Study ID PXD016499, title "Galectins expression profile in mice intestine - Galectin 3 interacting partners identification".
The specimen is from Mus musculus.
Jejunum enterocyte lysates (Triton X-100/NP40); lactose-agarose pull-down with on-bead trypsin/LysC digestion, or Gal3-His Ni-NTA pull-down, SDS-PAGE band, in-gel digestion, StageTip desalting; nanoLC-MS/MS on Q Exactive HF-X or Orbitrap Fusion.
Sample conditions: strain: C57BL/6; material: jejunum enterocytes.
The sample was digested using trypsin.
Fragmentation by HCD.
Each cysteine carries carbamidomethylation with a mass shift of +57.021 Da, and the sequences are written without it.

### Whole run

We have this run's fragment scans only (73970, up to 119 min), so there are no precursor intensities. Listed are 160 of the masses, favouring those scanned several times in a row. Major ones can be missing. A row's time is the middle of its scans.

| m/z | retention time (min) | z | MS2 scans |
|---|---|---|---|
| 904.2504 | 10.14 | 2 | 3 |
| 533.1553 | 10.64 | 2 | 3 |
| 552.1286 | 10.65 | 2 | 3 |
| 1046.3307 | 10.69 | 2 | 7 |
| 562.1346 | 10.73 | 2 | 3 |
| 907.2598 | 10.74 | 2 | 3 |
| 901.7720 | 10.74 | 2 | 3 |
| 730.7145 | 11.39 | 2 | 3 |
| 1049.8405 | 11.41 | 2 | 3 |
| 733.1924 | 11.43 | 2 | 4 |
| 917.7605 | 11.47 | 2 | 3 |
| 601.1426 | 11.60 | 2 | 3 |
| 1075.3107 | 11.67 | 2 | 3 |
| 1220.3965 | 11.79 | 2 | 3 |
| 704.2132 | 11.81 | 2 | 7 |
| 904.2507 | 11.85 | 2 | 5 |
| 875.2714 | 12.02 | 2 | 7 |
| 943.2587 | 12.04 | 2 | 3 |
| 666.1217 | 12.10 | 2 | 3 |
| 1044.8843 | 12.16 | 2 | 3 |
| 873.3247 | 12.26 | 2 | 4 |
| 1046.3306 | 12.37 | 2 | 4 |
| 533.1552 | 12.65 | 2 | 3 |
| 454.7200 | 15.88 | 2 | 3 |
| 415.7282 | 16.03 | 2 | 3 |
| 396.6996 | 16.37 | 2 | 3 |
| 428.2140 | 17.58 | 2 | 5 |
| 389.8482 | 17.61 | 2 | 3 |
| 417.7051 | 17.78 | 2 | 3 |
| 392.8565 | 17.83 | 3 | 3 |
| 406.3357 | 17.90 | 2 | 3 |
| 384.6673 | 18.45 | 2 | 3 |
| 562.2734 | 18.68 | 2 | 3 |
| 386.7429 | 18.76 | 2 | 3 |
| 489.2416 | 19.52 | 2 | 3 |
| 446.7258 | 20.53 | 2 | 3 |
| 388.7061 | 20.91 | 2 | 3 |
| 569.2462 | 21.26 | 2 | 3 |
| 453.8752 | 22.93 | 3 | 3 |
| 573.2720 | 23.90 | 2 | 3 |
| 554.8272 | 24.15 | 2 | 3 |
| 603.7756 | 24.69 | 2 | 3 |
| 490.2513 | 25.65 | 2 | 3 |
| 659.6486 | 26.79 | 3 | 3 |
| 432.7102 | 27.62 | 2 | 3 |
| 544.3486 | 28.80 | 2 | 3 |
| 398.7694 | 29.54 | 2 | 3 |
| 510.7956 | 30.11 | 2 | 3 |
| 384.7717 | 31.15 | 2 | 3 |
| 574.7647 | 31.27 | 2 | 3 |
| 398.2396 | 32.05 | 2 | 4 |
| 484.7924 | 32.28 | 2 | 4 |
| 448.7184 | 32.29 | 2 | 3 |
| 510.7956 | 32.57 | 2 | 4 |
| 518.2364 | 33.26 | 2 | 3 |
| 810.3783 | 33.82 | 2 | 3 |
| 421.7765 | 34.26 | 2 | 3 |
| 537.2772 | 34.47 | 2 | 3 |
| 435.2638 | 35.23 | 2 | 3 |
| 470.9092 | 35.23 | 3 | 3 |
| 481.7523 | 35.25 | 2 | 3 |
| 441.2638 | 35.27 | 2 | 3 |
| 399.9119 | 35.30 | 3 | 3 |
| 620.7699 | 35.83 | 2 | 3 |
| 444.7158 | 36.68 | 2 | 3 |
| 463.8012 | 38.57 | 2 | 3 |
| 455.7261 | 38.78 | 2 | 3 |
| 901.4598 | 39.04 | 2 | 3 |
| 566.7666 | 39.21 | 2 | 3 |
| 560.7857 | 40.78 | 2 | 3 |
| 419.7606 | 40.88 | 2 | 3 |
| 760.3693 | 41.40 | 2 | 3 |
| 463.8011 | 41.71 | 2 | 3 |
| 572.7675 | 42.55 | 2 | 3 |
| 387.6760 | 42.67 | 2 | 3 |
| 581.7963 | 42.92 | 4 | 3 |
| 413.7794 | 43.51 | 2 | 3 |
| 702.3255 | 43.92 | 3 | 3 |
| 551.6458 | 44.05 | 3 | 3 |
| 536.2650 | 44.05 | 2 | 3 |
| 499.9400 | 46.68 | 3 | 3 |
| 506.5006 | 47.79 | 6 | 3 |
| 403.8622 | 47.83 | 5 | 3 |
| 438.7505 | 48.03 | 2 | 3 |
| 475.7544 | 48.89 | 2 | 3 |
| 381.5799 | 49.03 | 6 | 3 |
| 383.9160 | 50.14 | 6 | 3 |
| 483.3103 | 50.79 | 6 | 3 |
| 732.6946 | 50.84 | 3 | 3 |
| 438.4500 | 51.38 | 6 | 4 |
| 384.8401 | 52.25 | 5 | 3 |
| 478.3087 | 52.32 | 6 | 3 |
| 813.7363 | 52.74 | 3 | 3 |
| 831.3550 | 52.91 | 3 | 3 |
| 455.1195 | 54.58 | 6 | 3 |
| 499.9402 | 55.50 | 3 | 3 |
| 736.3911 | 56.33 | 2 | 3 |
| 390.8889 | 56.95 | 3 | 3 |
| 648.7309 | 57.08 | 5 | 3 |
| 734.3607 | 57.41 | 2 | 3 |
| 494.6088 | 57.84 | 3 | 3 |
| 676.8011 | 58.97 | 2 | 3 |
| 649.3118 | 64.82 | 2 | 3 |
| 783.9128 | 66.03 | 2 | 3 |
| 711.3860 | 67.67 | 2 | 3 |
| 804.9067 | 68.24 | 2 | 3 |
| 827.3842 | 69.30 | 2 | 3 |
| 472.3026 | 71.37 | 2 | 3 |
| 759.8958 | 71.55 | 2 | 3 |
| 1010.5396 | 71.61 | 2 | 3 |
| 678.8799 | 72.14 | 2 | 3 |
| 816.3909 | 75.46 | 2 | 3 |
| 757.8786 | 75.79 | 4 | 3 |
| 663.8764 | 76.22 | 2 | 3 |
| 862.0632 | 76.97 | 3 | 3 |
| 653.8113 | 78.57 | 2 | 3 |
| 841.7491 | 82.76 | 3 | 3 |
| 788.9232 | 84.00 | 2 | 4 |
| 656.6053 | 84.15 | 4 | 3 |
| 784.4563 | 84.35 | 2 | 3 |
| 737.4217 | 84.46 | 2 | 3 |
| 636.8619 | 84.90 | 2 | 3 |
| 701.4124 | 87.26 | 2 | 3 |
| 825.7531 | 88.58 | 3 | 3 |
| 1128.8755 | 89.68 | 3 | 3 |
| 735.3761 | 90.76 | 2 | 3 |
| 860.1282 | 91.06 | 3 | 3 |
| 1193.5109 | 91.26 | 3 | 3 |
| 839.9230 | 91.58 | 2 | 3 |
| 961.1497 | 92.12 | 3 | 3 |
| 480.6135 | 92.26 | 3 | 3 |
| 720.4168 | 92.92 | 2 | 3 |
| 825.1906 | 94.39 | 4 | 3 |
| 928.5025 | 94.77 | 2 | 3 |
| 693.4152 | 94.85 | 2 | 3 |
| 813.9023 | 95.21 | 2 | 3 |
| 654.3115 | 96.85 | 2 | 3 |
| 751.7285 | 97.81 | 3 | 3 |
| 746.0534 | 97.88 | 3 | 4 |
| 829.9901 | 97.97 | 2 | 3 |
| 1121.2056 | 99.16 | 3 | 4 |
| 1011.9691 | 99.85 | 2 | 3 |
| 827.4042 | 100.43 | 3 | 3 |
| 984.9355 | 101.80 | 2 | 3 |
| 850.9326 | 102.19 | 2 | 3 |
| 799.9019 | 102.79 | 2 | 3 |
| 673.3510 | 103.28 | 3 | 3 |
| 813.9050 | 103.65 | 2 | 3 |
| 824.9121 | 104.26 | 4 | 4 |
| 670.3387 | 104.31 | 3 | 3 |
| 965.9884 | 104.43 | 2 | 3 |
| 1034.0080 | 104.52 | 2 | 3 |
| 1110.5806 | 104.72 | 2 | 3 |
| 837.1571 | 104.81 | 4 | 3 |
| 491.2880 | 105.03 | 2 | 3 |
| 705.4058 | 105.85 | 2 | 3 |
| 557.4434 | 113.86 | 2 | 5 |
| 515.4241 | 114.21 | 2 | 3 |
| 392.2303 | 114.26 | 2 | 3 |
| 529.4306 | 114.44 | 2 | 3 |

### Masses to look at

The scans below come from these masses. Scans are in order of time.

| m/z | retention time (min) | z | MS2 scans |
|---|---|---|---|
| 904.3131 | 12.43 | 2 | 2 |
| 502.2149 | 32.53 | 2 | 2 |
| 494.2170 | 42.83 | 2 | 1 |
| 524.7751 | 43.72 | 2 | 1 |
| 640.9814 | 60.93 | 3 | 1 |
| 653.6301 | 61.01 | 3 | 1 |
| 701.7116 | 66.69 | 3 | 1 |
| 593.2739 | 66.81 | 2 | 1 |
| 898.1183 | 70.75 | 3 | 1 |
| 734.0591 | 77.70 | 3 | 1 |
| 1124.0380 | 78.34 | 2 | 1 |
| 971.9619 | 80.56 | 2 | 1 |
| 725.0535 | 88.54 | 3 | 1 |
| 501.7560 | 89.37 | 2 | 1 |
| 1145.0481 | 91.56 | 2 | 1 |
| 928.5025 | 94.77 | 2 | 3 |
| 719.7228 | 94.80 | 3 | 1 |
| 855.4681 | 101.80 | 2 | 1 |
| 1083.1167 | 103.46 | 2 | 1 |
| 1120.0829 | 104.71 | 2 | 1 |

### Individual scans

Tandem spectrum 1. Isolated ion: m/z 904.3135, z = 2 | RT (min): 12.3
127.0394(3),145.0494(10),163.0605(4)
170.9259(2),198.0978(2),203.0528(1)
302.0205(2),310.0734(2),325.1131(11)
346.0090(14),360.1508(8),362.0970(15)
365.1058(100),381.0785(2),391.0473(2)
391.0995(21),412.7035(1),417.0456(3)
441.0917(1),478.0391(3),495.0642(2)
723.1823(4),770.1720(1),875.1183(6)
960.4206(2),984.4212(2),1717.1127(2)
Peak assignments: none made
First choice: unassigned

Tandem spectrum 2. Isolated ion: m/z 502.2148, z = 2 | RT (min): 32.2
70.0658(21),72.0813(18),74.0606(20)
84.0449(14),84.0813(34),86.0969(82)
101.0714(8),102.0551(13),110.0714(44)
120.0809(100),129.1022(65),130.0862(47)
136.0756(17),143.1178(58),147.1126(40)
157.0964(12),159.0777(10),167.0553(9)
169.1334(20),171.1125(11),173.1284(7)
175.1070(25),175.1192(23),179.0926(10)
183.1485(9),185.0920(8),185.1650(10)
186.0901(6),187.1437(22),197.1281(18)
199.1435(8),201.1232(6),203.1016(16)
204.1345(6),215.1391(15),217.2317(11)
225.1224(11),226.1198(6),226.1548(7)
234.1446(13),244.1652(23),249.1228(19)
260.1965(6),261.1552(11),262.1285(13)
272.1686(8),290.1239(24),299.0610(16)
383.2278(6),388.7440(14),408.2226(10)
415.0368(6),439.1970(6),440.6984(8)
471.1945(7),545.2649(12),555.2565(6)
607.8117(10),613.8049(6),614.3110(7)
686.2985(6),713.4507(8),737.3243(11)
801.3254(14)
Peak assignments: 74.0606: a1, 84.0813: immonium K-NH3, 120.0809: immonium F, 129.1022: y1-H2O, 130.0862: y1-NH3, 147.1126: y1, 175.1070: a2, 185.0920: b2-H2O, 203.1016: b2, 204.1345: y2, 261.1552: y3, 408.2226: y4, 555.2565: y5, 686.2985: y6, 737.3243: y7-CH4SO, 801.3254: y7
First choice: TTDMM(ox)FGGK (90%); else TTDM(ox)MFGGK (5%)
Too few site-determining ions to place the modification firmly.

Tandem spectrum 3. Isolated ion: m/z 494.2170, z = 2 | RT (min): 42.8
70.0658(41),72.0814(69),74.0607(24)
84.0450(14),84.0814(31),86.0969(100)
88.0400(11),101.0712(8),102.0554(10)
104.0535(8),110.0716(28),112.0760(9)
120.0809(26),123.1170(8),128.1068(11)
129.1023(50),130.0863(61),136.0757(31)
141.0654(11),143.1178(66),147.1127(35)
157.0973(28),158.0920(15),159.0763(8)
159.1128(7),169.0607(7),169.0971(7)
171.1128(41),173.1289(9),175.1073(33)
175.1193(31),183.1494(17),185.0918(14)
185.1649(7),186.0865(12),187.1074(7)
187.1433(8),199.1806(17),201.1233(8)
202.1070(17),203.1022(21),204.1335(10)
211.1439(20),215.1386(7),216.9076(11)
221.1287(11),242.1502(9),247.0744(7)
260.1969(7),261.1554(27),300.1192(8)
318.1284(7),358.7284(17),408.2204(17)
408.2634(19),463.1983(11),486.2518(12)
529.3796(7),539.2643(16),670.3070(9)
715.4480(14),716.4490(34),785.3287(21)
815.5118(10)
Compared with scan 2, the neutral mass is about 16.00 Da lighter. The peaks in common include scan 2's b2, y1, y2, y3 and y4. Moved by the same mass: that scan's y5 to 539.2643, y6 to 670.3070, y7 to 785.3287.
Peak assignments: 74.0607: a1, 84.0814: immonium K-NH3, 88.0400: immonium D, 104.0535: immonium M, 120.0809: immonium F, 129.1023: y1-H2O, 130.0863: y1-NH3, 147.1127: y1, 175.1073: a2, 185.0918: b2-H2O, 187.1074: y2-NH3, 203.1022: b2, 204.1335: y2, 261.1554: y3, 300.1192: b3-H2O, 318.1284: b3, 408.2204: y4, 539.2643: y5, 670.3070: y6, 785.3287: y7
First choice: TTDMMFGGK (99%)

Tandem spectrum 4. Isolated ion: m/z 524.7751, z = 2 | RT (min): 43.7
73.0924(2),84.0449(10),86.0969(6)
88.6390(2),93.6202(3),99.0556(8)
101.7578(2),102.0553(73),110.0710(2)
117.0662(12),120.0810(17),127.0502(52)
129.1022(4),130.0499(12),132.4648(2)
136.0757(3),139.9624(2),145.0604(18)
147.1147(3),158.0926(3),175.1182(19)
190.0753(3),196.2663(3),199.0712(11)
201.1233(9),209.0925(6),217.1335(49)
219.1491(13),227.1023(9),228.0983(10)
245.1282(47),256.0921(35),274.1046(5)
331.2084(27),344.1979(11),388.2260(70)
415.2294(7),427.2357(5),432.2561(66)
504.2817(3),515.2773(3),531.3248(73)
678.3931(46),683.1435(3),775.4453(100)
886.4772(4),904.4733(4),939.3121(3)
Peak assignments: 84.0449: immonium E-H2O, 102.0553: immonium E, 117.0662: a2, 120.0810: immonium F, 127.0502: b2-H2O, 145.0604: b2, 158.0926: y1-NH3, 175.1182: y1, 201.1233: int VT, 209.0925: int EP-H2O, 217.1335: int PF-CO, 227.1023: int EP, 245.1282: int PF, 256.0921: b3-H2O, 274.1046: b3, 331.2084: y3, 344.1979: int PFV, 388.2260: y7++, 415.2294: y4-NH3, 432.2561: y4, 531.3248: y5, 678.3931: y6, 775.4453: y7, 886.4772: y8-H2O
First choice: GSEPFVTGVR (99%)

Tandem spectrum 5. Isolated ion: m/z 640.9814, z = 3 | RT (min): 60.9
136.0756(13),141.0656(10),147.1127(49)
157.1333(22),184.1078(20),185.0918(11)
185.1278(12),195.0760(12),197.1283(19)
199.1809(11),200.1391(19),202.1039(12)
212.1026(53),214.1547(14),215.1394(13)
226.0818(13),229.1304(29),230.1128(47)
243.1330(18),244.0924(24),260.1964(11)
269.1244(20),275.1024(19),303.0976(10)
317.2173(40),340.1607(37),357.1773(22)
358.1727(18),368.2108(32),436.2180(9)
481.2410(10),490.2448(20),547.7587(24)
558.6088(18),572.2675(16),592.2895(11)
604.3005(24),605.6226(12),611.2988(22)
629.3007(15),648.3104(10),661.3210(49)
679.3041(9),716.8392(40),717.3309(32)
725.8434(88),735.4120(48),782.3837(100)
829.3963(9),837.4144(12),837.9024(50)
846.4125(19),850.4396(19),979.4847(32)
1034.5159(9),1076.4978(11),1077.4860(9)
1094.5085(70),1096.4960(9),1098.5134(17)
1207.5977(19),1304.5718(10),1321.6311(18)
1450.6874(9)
Peak assignments: 147.1127: y1, 212.1026: b3-H2O, 215.1394: int IE-CO, 226.0818: int EN-H2O, 230.1128: b3, 243.1330: int IE, 244.0924: int EN, 260.1964: y2, 317.2173: y3, 340.1607: b4-H2O, 357.1773: int IEN, 358.1727: b4, 368.2108: y6++, 481.2410: y8-H2O++, 490.2448: y8++, 547.7587: y9++, 604.3005: y10++, 661.3210: y11++, 716.8392: y12-H2O++, 717.3309: y12-NH3++, 725.8434: y12++, 735.4120: y6, 782.3837: y13++, 837.4144: y14-H2O++, 837.9024: y14-NH3++, 846.4125: y14++, 850.4396: y7, 979.4847: y8, 1076.4978: y9-H2O, 1077.4860: y9-NH3, 1094.5085: y9, 1207.5977: y10, 1321.6311: y11, 1450.6874: y12
First choice: AGTQIENIDEDFRDGLK (99%)

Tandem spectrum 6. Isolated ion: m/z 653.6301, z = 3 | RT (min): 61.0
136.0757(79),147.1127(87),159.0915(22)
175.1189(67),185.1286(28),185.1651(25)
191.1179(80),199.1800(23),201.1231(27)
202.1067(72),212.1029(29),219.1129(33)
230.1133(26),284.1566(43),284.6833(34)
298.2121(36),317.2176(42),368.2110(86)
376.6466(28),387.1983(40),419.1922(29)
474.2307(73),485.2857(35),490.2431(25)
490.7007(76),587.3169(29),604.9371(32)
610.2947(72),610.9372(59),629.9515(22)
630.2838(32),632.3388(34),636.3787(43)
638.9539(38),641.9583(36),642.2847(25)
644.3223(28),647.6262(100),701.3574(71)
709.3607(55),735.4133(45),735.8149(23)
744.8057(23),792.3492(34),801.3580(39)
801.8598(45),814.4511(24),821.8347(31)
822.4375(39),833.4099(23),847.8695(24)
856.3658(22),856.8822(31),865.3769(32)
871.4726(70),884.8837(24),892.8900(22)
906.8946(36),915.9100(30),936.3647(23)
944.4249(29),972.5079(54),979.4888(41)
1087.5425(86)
Compared with scan 5, this peptide measures about 37.95 Da heavier. Recurring here: that scan's b3, y1, y3, y6, y6++, y8 and y8++. Shifted by that mass, divided by the ion's charge: that scan's y13++ to 801.3580.
Peak assignments: 147.1127: y1, 212.1029: b3-H2O, 230.1133: b3, 317.2176: y3, 368.2110: y6++, 490.2431: y8++, 629.9515: y16+++, 630.2838: y16+++ M+1, 647.6262: prec-H2O+++, 735.4133: y6, 735.8149: y12-H2O++, 792.3492: y13-H2O++, 801.3580: y13++, 801.8598: y13++ M+1, 821.8347: b14++, 833.4099: y7-NH3, 856.8822: y14-NH3++, 865.3769: b8, 906.8946: b16++, 915.9100: y15++, 944.4249: y16++, 979.4888: y8
First choice: AGTQIENIDEDFRDGLK with a calcium ion in place of two protons (+37.947 Da); the site is not settled (90%)

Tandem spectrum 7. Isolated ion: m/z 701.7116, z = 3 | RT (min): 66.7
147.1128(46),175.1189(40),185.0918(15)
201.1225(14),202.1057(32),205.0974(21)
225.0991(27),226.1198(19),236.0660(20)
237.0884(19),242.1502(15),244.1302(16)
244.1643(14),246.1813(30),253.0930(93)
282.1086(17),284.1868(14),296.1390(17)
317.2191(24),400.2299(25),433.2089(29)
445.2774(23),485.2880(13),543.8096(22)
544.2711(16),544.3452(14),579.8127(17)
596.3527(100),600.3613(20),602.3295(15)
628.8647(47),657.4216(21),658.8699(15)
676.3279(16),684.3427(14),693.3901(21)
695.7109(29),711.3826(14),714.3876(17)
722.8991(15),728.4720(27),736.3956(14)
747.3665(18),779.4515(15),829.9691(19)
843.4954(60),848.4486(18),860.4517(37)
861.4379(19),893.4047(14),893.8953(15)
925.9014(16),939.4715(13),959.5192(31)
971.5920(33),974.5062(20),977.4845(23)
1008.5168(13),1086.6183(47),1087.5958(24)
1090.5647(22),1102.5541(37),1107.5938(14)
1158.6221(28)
Peak assignments: 175.1189: y1, 400.2299: y3, 596.3527: y5, 602.3295: y10++, 658.8699: y11++, 695.7109: prec-H2O+++, 711.3826: y6, 714.3876: y12-NH3++, 722.8991: y12++, 779.4515: y13++, 829.9691: y14++, 848.4486: y7, 977.4845: y8, 1090.5647: y9
First choice: QTSQTLQLLIEHDPVPQR (99%)

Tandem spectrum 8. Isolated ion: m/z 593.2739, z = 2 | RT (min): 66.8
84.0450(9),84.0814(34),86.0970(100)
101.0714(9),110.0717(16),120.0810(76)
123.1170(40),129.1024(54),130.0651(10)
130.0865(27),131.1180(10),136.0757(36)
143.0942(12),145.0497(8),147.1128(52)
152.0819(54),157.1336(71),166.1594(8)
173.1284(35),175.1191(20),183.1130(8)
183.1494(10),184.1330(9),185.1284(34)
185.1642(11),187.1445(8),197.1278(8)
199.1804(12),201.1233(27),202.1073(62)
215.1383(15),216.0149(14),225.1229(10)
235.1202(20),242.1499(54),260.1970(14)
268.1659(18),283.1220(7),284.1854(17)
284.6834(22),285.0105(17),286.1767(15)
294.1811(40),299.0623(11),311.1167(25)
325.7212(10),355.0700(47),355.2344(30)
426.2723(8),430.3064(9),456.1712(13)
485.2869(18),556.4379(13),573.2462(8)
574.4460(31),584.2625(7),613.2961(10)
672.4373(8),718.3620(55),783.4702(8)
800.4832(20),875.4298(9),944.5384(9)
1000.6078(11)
Peak assignments: 84.0814: immonium K-NH3, 110.0717: immonium H, 120.0810: immonium F, 129.1024: y1-H2O, 130.0865: y1-NH3, 136.0757: immonium Y, 147.1128: y1, 152.0819: a1, 283.1220: a2, 294.1811: y2, 311.1167: b2, 456.1712: b3-H2O, 573.2462: b4, 584.2625: prec-H2O++, 613.2961: y5, 875.4298: y7
First choice: (ac)-HMYVFGDFK (60%)

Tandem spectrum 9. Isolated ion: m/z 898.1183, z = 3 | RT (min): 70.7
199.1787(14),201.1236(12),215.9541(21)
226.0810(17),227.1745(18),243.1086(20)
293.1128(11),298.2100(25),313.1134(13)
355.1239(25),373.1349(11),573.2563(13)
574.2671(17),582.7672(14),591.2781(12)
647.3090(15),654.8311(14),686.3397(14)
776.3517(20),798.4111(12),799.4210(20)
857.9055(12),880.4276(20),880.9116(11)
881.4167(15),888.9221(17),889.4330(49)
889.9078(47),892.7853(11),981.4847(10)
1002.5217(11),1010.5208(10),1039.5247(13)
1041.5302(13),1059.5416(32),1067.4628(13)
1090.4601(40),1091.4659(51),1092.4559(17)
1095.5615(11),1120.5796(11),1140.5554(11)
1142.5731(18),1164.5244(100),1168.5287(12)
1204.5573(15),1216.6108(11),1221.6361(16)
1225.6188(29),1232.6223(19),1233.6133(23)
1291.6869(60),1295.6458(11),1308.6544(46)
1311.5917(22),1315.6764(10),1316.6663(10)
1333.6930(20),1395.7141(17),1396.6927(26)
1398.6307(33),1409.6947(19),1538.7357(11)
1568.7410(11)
Peak assignments: 201.1236: y2-NH3, 226.0810: b2-NH3, 243.1086: b2, 654.8311: y12++, 1039.5247: y9, 1041.5302: b10, 1140.5554: y10, 1216.6108: y23-H2O++, 1225.6188: y23++, 1308.6544: y12, 1409.6947: y13, 1538.7357: y14
First choice: NQPGSTLTEILETPATGQQELEHAK (90%)

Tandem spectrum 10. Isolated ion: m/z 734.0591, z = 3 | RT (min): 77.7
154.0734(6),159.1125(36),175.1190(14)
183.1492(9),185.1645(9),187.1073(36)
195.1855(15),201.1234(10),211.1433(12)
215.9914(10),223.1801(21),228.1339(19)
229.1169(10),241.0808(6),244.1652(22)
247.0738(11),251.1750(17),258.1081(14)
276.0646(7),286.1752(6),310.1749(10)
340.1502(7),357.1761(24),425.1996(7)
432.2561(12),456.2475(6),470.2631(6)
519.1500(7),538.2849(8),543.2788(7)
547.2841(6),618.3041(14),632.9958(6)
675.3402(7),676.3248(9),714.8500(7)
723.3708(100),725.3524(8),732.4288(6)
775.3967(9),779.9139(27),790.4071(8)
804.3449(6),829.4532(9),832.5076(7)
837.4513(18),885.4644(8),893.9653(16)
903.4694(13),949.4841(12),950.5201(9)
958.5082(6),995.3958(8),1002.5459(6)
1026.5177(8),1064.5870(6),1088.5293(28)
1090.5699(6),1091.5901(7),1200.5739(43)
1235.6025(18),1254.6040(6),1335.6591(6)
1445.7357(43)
Peak assignments: 159.1125: a2, 175.1190: y1, 183.1492: int LP-CO, 187.1073: b2, 201.1234: int EV-CO, 211.1433: int LP, 228.1339: int VQ, 229.1169: int EV, 258.1081: int QE, 286.1752: b3, 357.1761: int VQE, 432.2561: y3, 456.2475: int VVQE, 470.2631: int QEVL, 543.2788: b5, 547.2841: y4, 618.3041: y10++, 676.3248: y5, 714.8500: y12-NH3++, 723.3708: y12++, 775.3967: y6, 779.9139: y13++, 829.4532: y14++, 885.4644: y15-NH3++, 893.9653: y15++, 949.4841: y16-NH3++, 1088.5293: y9, 1235.6025: y10, 1445.7357: y12
First choice: SVVQEVLPLFGQQVEDKER (99%)

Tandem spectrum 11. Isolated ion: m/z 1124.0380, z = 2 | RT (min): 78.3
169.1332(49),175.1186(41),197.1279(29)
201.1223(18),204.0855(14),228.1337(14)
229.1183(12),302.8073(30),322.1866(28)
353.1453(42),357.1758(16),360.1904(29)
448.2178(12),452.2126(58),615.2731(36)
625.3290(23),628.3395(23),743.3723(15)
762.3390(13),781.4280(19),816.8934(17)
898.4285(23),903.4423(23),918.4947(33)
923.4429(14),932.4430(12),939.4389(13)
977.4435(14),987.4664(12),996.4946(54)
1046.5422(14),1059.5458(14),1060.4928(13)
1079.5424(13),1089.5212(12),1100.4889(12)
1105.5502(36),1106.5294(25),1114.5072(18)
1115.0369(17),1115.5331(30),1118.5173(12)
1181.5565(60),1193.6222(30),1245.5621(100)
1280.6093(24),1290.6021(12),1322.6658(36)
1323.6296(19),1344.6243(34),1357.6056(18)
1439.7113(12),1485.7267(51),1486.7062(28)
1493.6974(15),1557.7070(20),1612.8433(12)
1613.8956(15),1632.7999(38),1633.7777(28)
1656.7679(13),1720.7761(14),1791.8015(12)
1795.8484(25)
Peak assignments: 175.1186: y1, 228.1337: int GVA, 322.1866: y2, 357.1758: b4, 448.2178: int VAYN, 903.4423: b9, 1115.0369: prec-H2O++, 1115.5331: prec-NH3++, 1181.5565: y11-CH4SO, 1245.5621: y11, 1344.6243: y12, 1557.7070: y14, 1720.7761: y15, 1791.8015: y16
First choice: LEGGVAYNVVPATM(ox)SASFDFR (90%)

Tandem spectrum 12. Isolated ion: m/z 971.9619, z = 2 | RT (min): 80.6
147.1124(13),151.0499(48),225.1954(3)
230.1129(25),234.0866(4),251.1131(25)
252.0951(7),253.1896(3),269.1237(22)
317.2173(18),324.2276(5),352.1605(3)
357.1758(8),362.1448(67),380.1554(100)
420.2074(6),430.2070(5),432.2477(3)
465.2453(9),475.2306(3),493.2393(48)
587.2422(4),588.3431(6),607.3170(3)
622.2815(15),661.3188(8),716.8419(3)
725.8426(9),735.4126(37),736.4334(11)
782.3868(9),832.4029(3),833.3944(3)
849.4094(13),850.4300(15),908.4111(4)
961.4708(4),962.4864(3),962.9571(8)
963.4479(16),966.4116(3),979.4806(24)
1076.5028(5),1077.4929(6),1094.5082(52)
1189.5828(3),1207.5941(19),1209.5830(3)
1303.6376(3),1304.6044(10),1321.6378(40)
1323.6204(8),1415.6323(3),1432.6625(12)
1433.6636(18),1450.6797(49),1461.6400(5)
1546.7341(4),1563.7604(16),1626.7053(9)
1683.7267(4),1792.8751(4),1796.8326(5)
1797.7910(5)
Peak assignments: none made
First choice: not identified

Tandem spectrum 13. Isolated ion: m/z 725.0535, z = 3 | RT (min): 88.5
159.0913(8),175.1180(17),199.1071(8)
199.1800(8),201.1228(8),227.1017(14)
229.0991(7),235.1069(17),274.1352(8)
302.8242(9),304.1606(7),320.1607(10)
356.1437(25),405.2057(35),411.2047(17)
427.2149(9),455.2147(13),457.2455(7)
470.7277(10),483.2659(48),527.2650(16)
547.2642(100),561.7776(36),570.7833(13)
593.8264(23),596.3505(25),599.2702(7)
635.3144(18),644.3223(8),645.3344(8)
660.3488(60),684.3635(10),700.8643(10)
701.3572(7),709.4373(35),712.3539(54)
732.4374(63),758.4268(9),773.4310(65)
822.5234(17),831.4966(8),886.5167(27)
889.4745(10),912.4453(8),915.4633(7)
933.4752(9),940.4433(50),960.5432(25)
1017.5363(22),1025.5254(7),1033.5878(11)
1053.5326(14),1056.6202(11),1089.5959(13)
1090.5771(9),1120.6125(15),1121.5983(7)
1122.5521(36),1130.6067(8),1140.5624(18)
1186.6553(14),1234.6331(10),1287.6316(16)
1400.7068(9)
Peak assignments: 175.1180: y1, 201.1228: int IS, 229.0991: int PM, 235.1069: int SF, 274.1352: y4++, 405.2057: b8++, 470.7277: b9++, 483.2659: y4-CH4SO, 527.2650: b10++, 547.2642: y4, 561.7776: b11-H2O++, 570.7833: b11++, 596.3505: y5-CH4SO, 599.2702: b6, 635.3144: b12-H2O++, 644.3223: b12++, 660.3488: y5, 684.3635: a7, 700.8643: b13++, 709.4373: y6-CH4SO, 712.3539: b7, 773.4310: y6, 886.5167: y7, 912.4453: a9, 940.4433: b9, 1033.5878: y8, 1053.5326: b10, 1056.6202: y9-CH4SO, 1120.6125: y9, 1122.5521: b11-H2O, 1140.5624: b11, 1287.6316: b12, 1400.7068: b13
First choice: RPACGGLPMISFLILPM(ox)QR (99%)

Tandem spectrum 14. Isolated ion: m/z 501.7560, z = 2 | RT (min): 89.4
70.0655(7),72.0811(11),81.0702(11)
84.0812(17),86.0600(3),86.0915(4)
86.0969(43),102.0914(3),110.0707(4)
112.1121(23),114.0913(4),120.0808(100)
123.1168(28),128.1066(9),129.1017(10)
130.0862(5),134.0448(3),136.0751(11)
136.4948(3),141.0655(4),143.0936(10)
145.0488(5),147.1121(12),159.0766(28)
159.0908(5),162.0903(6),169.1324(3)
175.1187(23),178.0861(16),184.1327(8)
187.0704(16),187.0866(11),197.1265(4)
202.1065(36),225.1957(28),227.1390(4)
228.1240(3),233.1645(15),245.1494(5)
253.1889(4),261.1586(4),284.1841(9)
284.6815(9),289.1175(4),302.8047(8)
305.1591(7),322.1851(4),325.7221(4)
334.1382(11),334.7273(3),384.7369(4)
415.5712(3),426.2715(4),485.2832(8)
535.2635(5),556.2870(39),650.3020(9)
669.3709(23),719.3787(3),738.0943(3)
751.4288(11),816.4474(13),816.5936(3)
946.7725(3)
Peak assignments: 86.0969: immonium L/I, 120.0808: immonium F, 159.0766: a2, 175.1187: y1, 187.0704: b2, 233.1645: int FL-CO, 261.1586: int FL, 305.1591: y2-NH3, 322.1851: y2, 334.1382: b3, 556.2870: y4, 669.3709: y5, 816.4474: y6
First choice: DAFLSFFR (99%)

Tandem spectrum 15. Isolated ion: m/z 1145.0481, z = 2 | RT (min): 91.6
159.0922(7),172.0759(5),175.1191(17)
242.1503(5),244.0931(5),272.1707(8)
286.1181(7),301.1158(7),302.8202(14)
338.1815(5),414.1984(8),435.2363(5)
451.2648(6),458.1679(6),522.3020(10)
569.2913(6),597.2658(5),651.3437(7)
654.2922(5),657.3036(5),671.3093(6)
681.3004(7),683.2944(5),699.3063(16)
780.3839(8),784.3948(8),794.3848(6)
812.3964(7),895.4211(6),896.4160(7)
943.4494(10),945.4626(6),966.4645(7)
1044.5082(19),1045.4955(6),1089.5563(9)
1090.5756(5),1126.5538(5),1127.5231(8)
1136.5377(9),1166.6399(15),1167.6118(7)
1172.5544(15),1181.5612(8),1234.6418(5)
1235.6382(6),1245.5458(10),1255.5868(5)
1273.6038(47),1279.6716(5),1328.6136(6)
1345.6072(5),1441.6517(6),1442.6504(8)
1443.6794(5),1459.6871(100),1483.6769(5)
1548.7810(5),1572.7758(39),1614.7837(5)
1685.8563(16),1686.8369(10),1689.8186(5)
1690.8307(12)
Peak assignments: 175.1191: y1, 569.2913: b6, 654.2922: y5-NH3, 671.3093: y5, 896.4160: y16++, 945.4626: b9, 1136.5377: prec-NH3++, 1245.5458: y11, 1443.6794: y13
First choice: (ac)-LEGGVAYNVVPATM(ox)SASFDFR (35%)

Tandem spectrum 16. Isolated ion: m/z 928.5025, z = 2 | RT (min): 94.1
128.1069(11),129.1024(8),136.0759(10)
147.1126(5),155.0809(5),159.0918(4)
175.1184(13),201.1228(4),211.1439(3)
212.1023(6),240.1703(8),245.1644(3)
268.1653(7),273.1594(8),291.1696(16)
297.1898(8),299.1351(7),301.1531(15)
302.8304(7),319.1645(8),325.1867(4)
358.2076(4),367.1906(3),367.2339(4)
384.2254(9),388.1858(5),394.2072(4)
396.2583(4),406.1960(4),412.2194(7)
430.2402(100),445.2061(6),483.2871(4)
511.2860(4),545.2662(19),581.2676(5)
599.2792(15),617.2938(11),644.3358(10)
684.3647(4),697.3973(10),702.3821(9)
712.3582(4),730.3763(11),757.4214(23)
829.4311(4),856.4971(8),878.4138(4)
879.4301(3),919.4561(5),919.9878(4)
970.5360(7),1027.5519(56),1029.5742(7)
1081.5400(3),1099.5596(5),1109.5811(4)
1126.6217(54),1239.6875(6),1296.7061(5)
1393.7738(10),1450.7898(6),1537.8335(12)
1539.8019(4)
Peak assignments: 128.1069: a1, 136.0759: immonium Y, 155.0809: int GP, 175.1184: y1, 212.1023: int GPG, 268.1653: int PGI, 291.1696: a2, 299.1351: int SGPG, 301.1531: b2-H2O, 319.1645: b2, 325.1867: int GPGI, 367.2339: int PGIV, 384.2254: int IVGN, 388.1858: b3-H2O, 406.1960: b3, 430.2402: y4, 445.2061: b4-H2O, 545.2662: y5, 599.2792: b6-H2O, 617.2938: b6, 644.3358: y6, 697.3973: y14++, 702.3821: a7, 712.3582: b7-H2O, 730.3763: b7, 757.4214: y7, 829.4311: b8, 856.4971: y8, 919.9878: prec-NH3++, 970.5360: y9, 1027.5519: y10, 1099.5596: b11, 1109.5811: y11-NH3, 1126.6217: y11, 1239.6875: y12, 1296.7061: y13, 1393.7738: y14, 1450.7898: y15, 1537.8335: y16
First choice: (ac)-LYSGPGIVGNVLVDPSAR (80%)

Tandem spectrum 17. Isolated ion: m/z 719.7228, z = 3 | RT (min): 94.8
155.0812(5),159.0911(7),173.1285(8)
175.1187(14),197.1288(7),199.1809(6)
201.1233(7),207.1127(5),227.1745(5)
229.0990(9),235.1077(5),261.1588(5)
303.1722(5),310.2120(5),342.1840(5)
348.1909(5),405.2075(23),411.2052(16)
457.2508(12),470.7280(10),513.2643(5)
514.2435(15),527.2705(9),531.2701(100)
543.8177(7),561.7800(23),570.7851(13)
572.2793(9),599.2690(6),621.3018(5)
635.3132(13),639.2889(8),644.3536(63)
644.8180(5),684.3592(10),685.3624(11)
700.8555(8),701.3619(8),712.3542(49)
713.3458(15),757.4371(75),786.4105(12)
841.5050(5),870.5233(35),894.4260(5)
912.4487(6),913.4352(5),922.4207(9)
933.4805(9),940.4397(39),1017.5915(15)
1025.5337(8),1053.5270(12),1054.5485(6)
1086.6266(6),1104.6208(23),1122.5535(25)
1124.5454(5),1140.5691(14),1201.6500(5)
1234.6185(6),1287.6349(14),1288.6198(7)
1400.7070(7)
Compared with scan 13, the neutral mass is about 15.99 Da lighter. Shared peaks include that scan's b10, b10++, b11, b11++, b12, b13, b13++ and y1. Moved by the same mass: scan 13's y4 to 531.2701, y5 to 644.3536, y6 to 757.4371, y7 to 870.5233, y8 to 1017.5915.
Peak assignments: 173.1285: int IS-CO, 175.1187: y1, 199.1809: int LI-CO, 201.1233: int IS, 207.1127: int SF-CO, 227.1745: int LI, 229.0990: int PM, 235.1077: int SF, 261.1588: int FL, 303.1722: y2, 342.1840: int LPM, 348.1909: int ISF, 405.2075: b8++, 470.7280: b9++, 514.2435: y4-NH3, 527.2705: b10++, 531.2701: y4, 561.7800: b11-H2O++, 570.7851: b11++, 599.2690: b6, 635.3132: b12-H2O++, 644.3536: y5, 684.3592: a7, 700.8555: b13++, 701.3619: b13++ M+1, 712.3542: b7, 757.4371: y6, 870.5233: y7, 912.4487: a9, 940.4397: b9, 1017.5915: y8, 1025.5337: a10, 1053.5270: b10, 1086.6266: y9-H2O, 1104.6208: y9, 1122.5535: b11-H2O, 1140.5691: b11, 1287.6349: b12, 1400.7070: b13
First choice: RPACGGLPMISFLILPMQR (99%)

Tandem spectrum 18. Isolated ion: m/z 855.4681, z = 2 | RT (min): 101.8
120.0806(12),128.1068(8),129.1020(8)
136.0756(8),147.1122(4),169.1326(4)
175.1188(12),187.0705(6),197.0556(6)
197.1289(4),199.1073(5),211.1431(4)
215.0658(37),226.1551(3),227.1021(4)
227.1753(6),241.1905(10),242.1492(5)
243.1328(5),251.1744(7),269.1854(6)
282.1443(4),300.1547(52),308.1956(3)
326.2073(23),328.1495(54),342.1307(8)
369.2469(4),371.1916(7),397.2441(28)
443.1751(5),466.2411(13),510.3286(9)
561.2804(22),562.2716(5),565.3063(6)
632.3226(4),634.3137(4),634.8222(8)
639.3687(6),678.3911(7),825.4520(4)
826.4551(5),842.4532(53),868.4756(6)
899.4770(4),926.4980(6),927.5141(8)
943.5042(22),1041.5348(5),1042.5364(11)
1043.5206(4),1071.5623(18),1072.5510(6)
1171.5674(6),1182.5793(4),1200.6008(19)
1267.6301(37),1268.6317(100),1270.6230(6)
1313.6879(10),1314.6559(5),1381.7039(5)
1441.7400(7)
Peak assignments: 128.1068: a1, 175.1188: y1, 241.1905: a2, 251.1744: b2-H2O, 269.1854: b2, 369.2469: a3, 397.2441: b3, 1313.6879: y10, 1441.7400: y11
First choice: (ac)-LIQKNQCHITRTR (90%)

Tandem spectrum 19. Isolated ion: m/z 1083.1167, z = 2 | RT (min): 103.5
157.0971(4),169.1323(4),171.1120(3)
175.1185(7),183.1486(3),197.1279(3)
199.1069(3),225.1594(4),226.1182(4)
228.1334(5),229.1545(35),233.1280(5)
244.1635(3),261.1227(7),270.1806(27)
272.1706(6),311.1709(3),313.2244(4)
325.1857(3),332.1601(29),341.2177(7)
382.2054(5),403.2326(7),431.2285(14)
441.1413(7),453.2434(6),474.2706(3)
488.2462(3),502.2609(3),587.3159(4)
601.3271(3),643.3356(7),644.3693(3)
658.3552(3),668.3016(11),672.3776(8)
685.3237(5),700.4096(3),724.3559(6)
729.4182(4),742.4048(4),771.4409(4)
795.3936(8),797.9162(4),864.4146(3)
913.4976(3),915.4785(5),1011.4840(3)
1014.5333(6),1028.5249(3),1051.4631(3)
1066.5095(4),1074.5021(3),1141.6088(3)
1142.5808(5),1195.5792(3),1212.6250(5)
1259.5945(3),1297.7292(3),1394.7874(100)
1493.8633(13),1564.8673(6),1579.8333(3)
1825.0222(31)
Peak assignments: 157.0971: b2, 169.1323: int VP-CO, 171.1120: int AV, 175.1185: y1, 197.1279: int VP, 233.1280: int PY-CO, 261.1227: int PY, 270.1806: b3, 272.1706: y2, 313.2244: a4, 332.1601: int APY, 341.2177: b4, 431.2285: int PYAV, 601.3271: b6, 643.3356: y5, 672.3776: b7, 742.4048: y6, 771.4409: b8, 1297.7292: y11, 1394.7874: y12, 1493.8633: y13, 1564.8673: y14, 1825.0222: y16
First choice: GVLAPYAVPSELLLVEEIPR (99%)

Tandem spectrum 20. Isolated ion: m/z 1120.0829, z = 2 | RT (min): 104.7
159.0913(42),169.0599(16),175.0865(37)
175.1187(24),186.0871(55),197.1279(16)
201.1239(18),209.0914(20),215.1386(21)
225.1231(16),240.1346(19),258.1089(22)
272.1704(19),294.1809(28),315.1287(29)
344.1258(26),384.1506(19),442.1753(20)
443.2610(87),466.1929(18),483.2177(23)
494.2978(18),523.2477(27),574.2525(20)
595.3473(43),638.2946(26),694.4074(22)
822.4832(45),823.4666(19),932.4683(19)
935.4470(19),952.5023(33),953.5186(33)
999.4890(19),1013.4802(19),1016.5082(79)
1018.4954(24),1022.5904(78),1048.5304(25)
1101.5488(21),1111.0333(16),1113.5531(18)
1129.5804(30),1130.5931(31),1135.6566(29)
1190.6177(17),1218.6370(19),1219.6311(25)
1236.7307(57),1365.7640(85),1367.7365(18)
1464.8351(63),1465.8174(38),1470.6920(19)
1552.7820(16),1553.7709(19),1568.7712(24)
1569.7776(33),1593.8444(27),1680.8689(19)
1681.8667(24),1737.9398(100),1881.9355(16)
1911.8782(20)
Peak assignments: 169.0599: b2-NH3, 186.0871: b2, 197.1279: int TL-H2O, 201.1239: int LS, 215.1386: int TL, 258.1089: int QE, 294.1809: y2, 315.1287: b3, 384.1506: b4-H2O, 483.2177: b5-H2O, 494.2978: y4, 595.3473: y5, 694.4074: y6, 822.4832: y7, 953.5186: y18-H2O++, 1022.5904: y9, 1135.6566: y10, 1236.7307: y11, 1365.7640: y12, 1464.8351: y13, 1593.8444: y14, 1737.9398: y16
First choice: GQESVGSEVETLSIQVTSLFK via the M+1 peak (99%)

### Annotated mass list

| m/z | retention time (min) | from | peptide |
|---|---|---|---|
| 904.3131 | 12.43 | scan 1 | no label |
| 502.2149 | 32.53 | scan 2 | TTDMM(ox)FGGK (site uncertain) |
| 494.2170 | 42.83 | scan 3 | TTDMMFGGK |
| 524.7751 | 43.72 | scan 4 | GSEPFVTGVR |
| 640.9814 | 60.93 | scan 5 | AGTQIENIDEDFRDGLK |
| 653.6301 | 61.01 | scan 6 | AGTQIENIDEDFRDGLK with a calcium ion in place of two protons (+37.947 Da) (unlocalised) |
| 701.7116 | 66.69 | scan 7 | QTSQTLQLLIEHDPVPQR |
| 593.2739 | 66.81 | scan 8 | (ac)-HMYVFGDFK (uncertain) |
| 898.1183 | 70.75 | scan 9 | NQPGSTLTEILETPATGQQELEHAK |
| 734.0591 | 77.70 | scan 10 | SVVQEVLPLFGQQVEDKER |
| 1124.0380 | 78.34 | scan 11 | LEGGVAYNVVPATM(ox)SASFDFR |
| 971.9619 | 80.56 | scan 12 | no label |
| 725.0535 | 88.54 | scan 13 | RPACGGLPMISFLILPM(ox)QR |
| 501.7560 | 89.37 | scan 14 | DAFLSFFR |
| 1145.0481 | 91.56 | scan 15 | (ac)-LEGGVAYNVVPATM(ox)SASFDFR (only a guess) |
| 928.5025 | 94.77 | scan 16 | (ac)-LYSGPGIVGNVLVDPSAR (uncertain) |
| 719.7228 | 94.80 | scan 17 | RPACGGLPMISFLILPMQR |
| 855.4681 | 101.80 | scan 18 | (ac)-LIQKNQCHITRTR |
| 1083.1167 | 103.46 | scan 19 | GVLAPYAVPSELLLVEEIPR |
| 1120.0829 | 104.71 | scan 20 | GQESVGSEVETLSIQVTSLFK via the M+1 peak |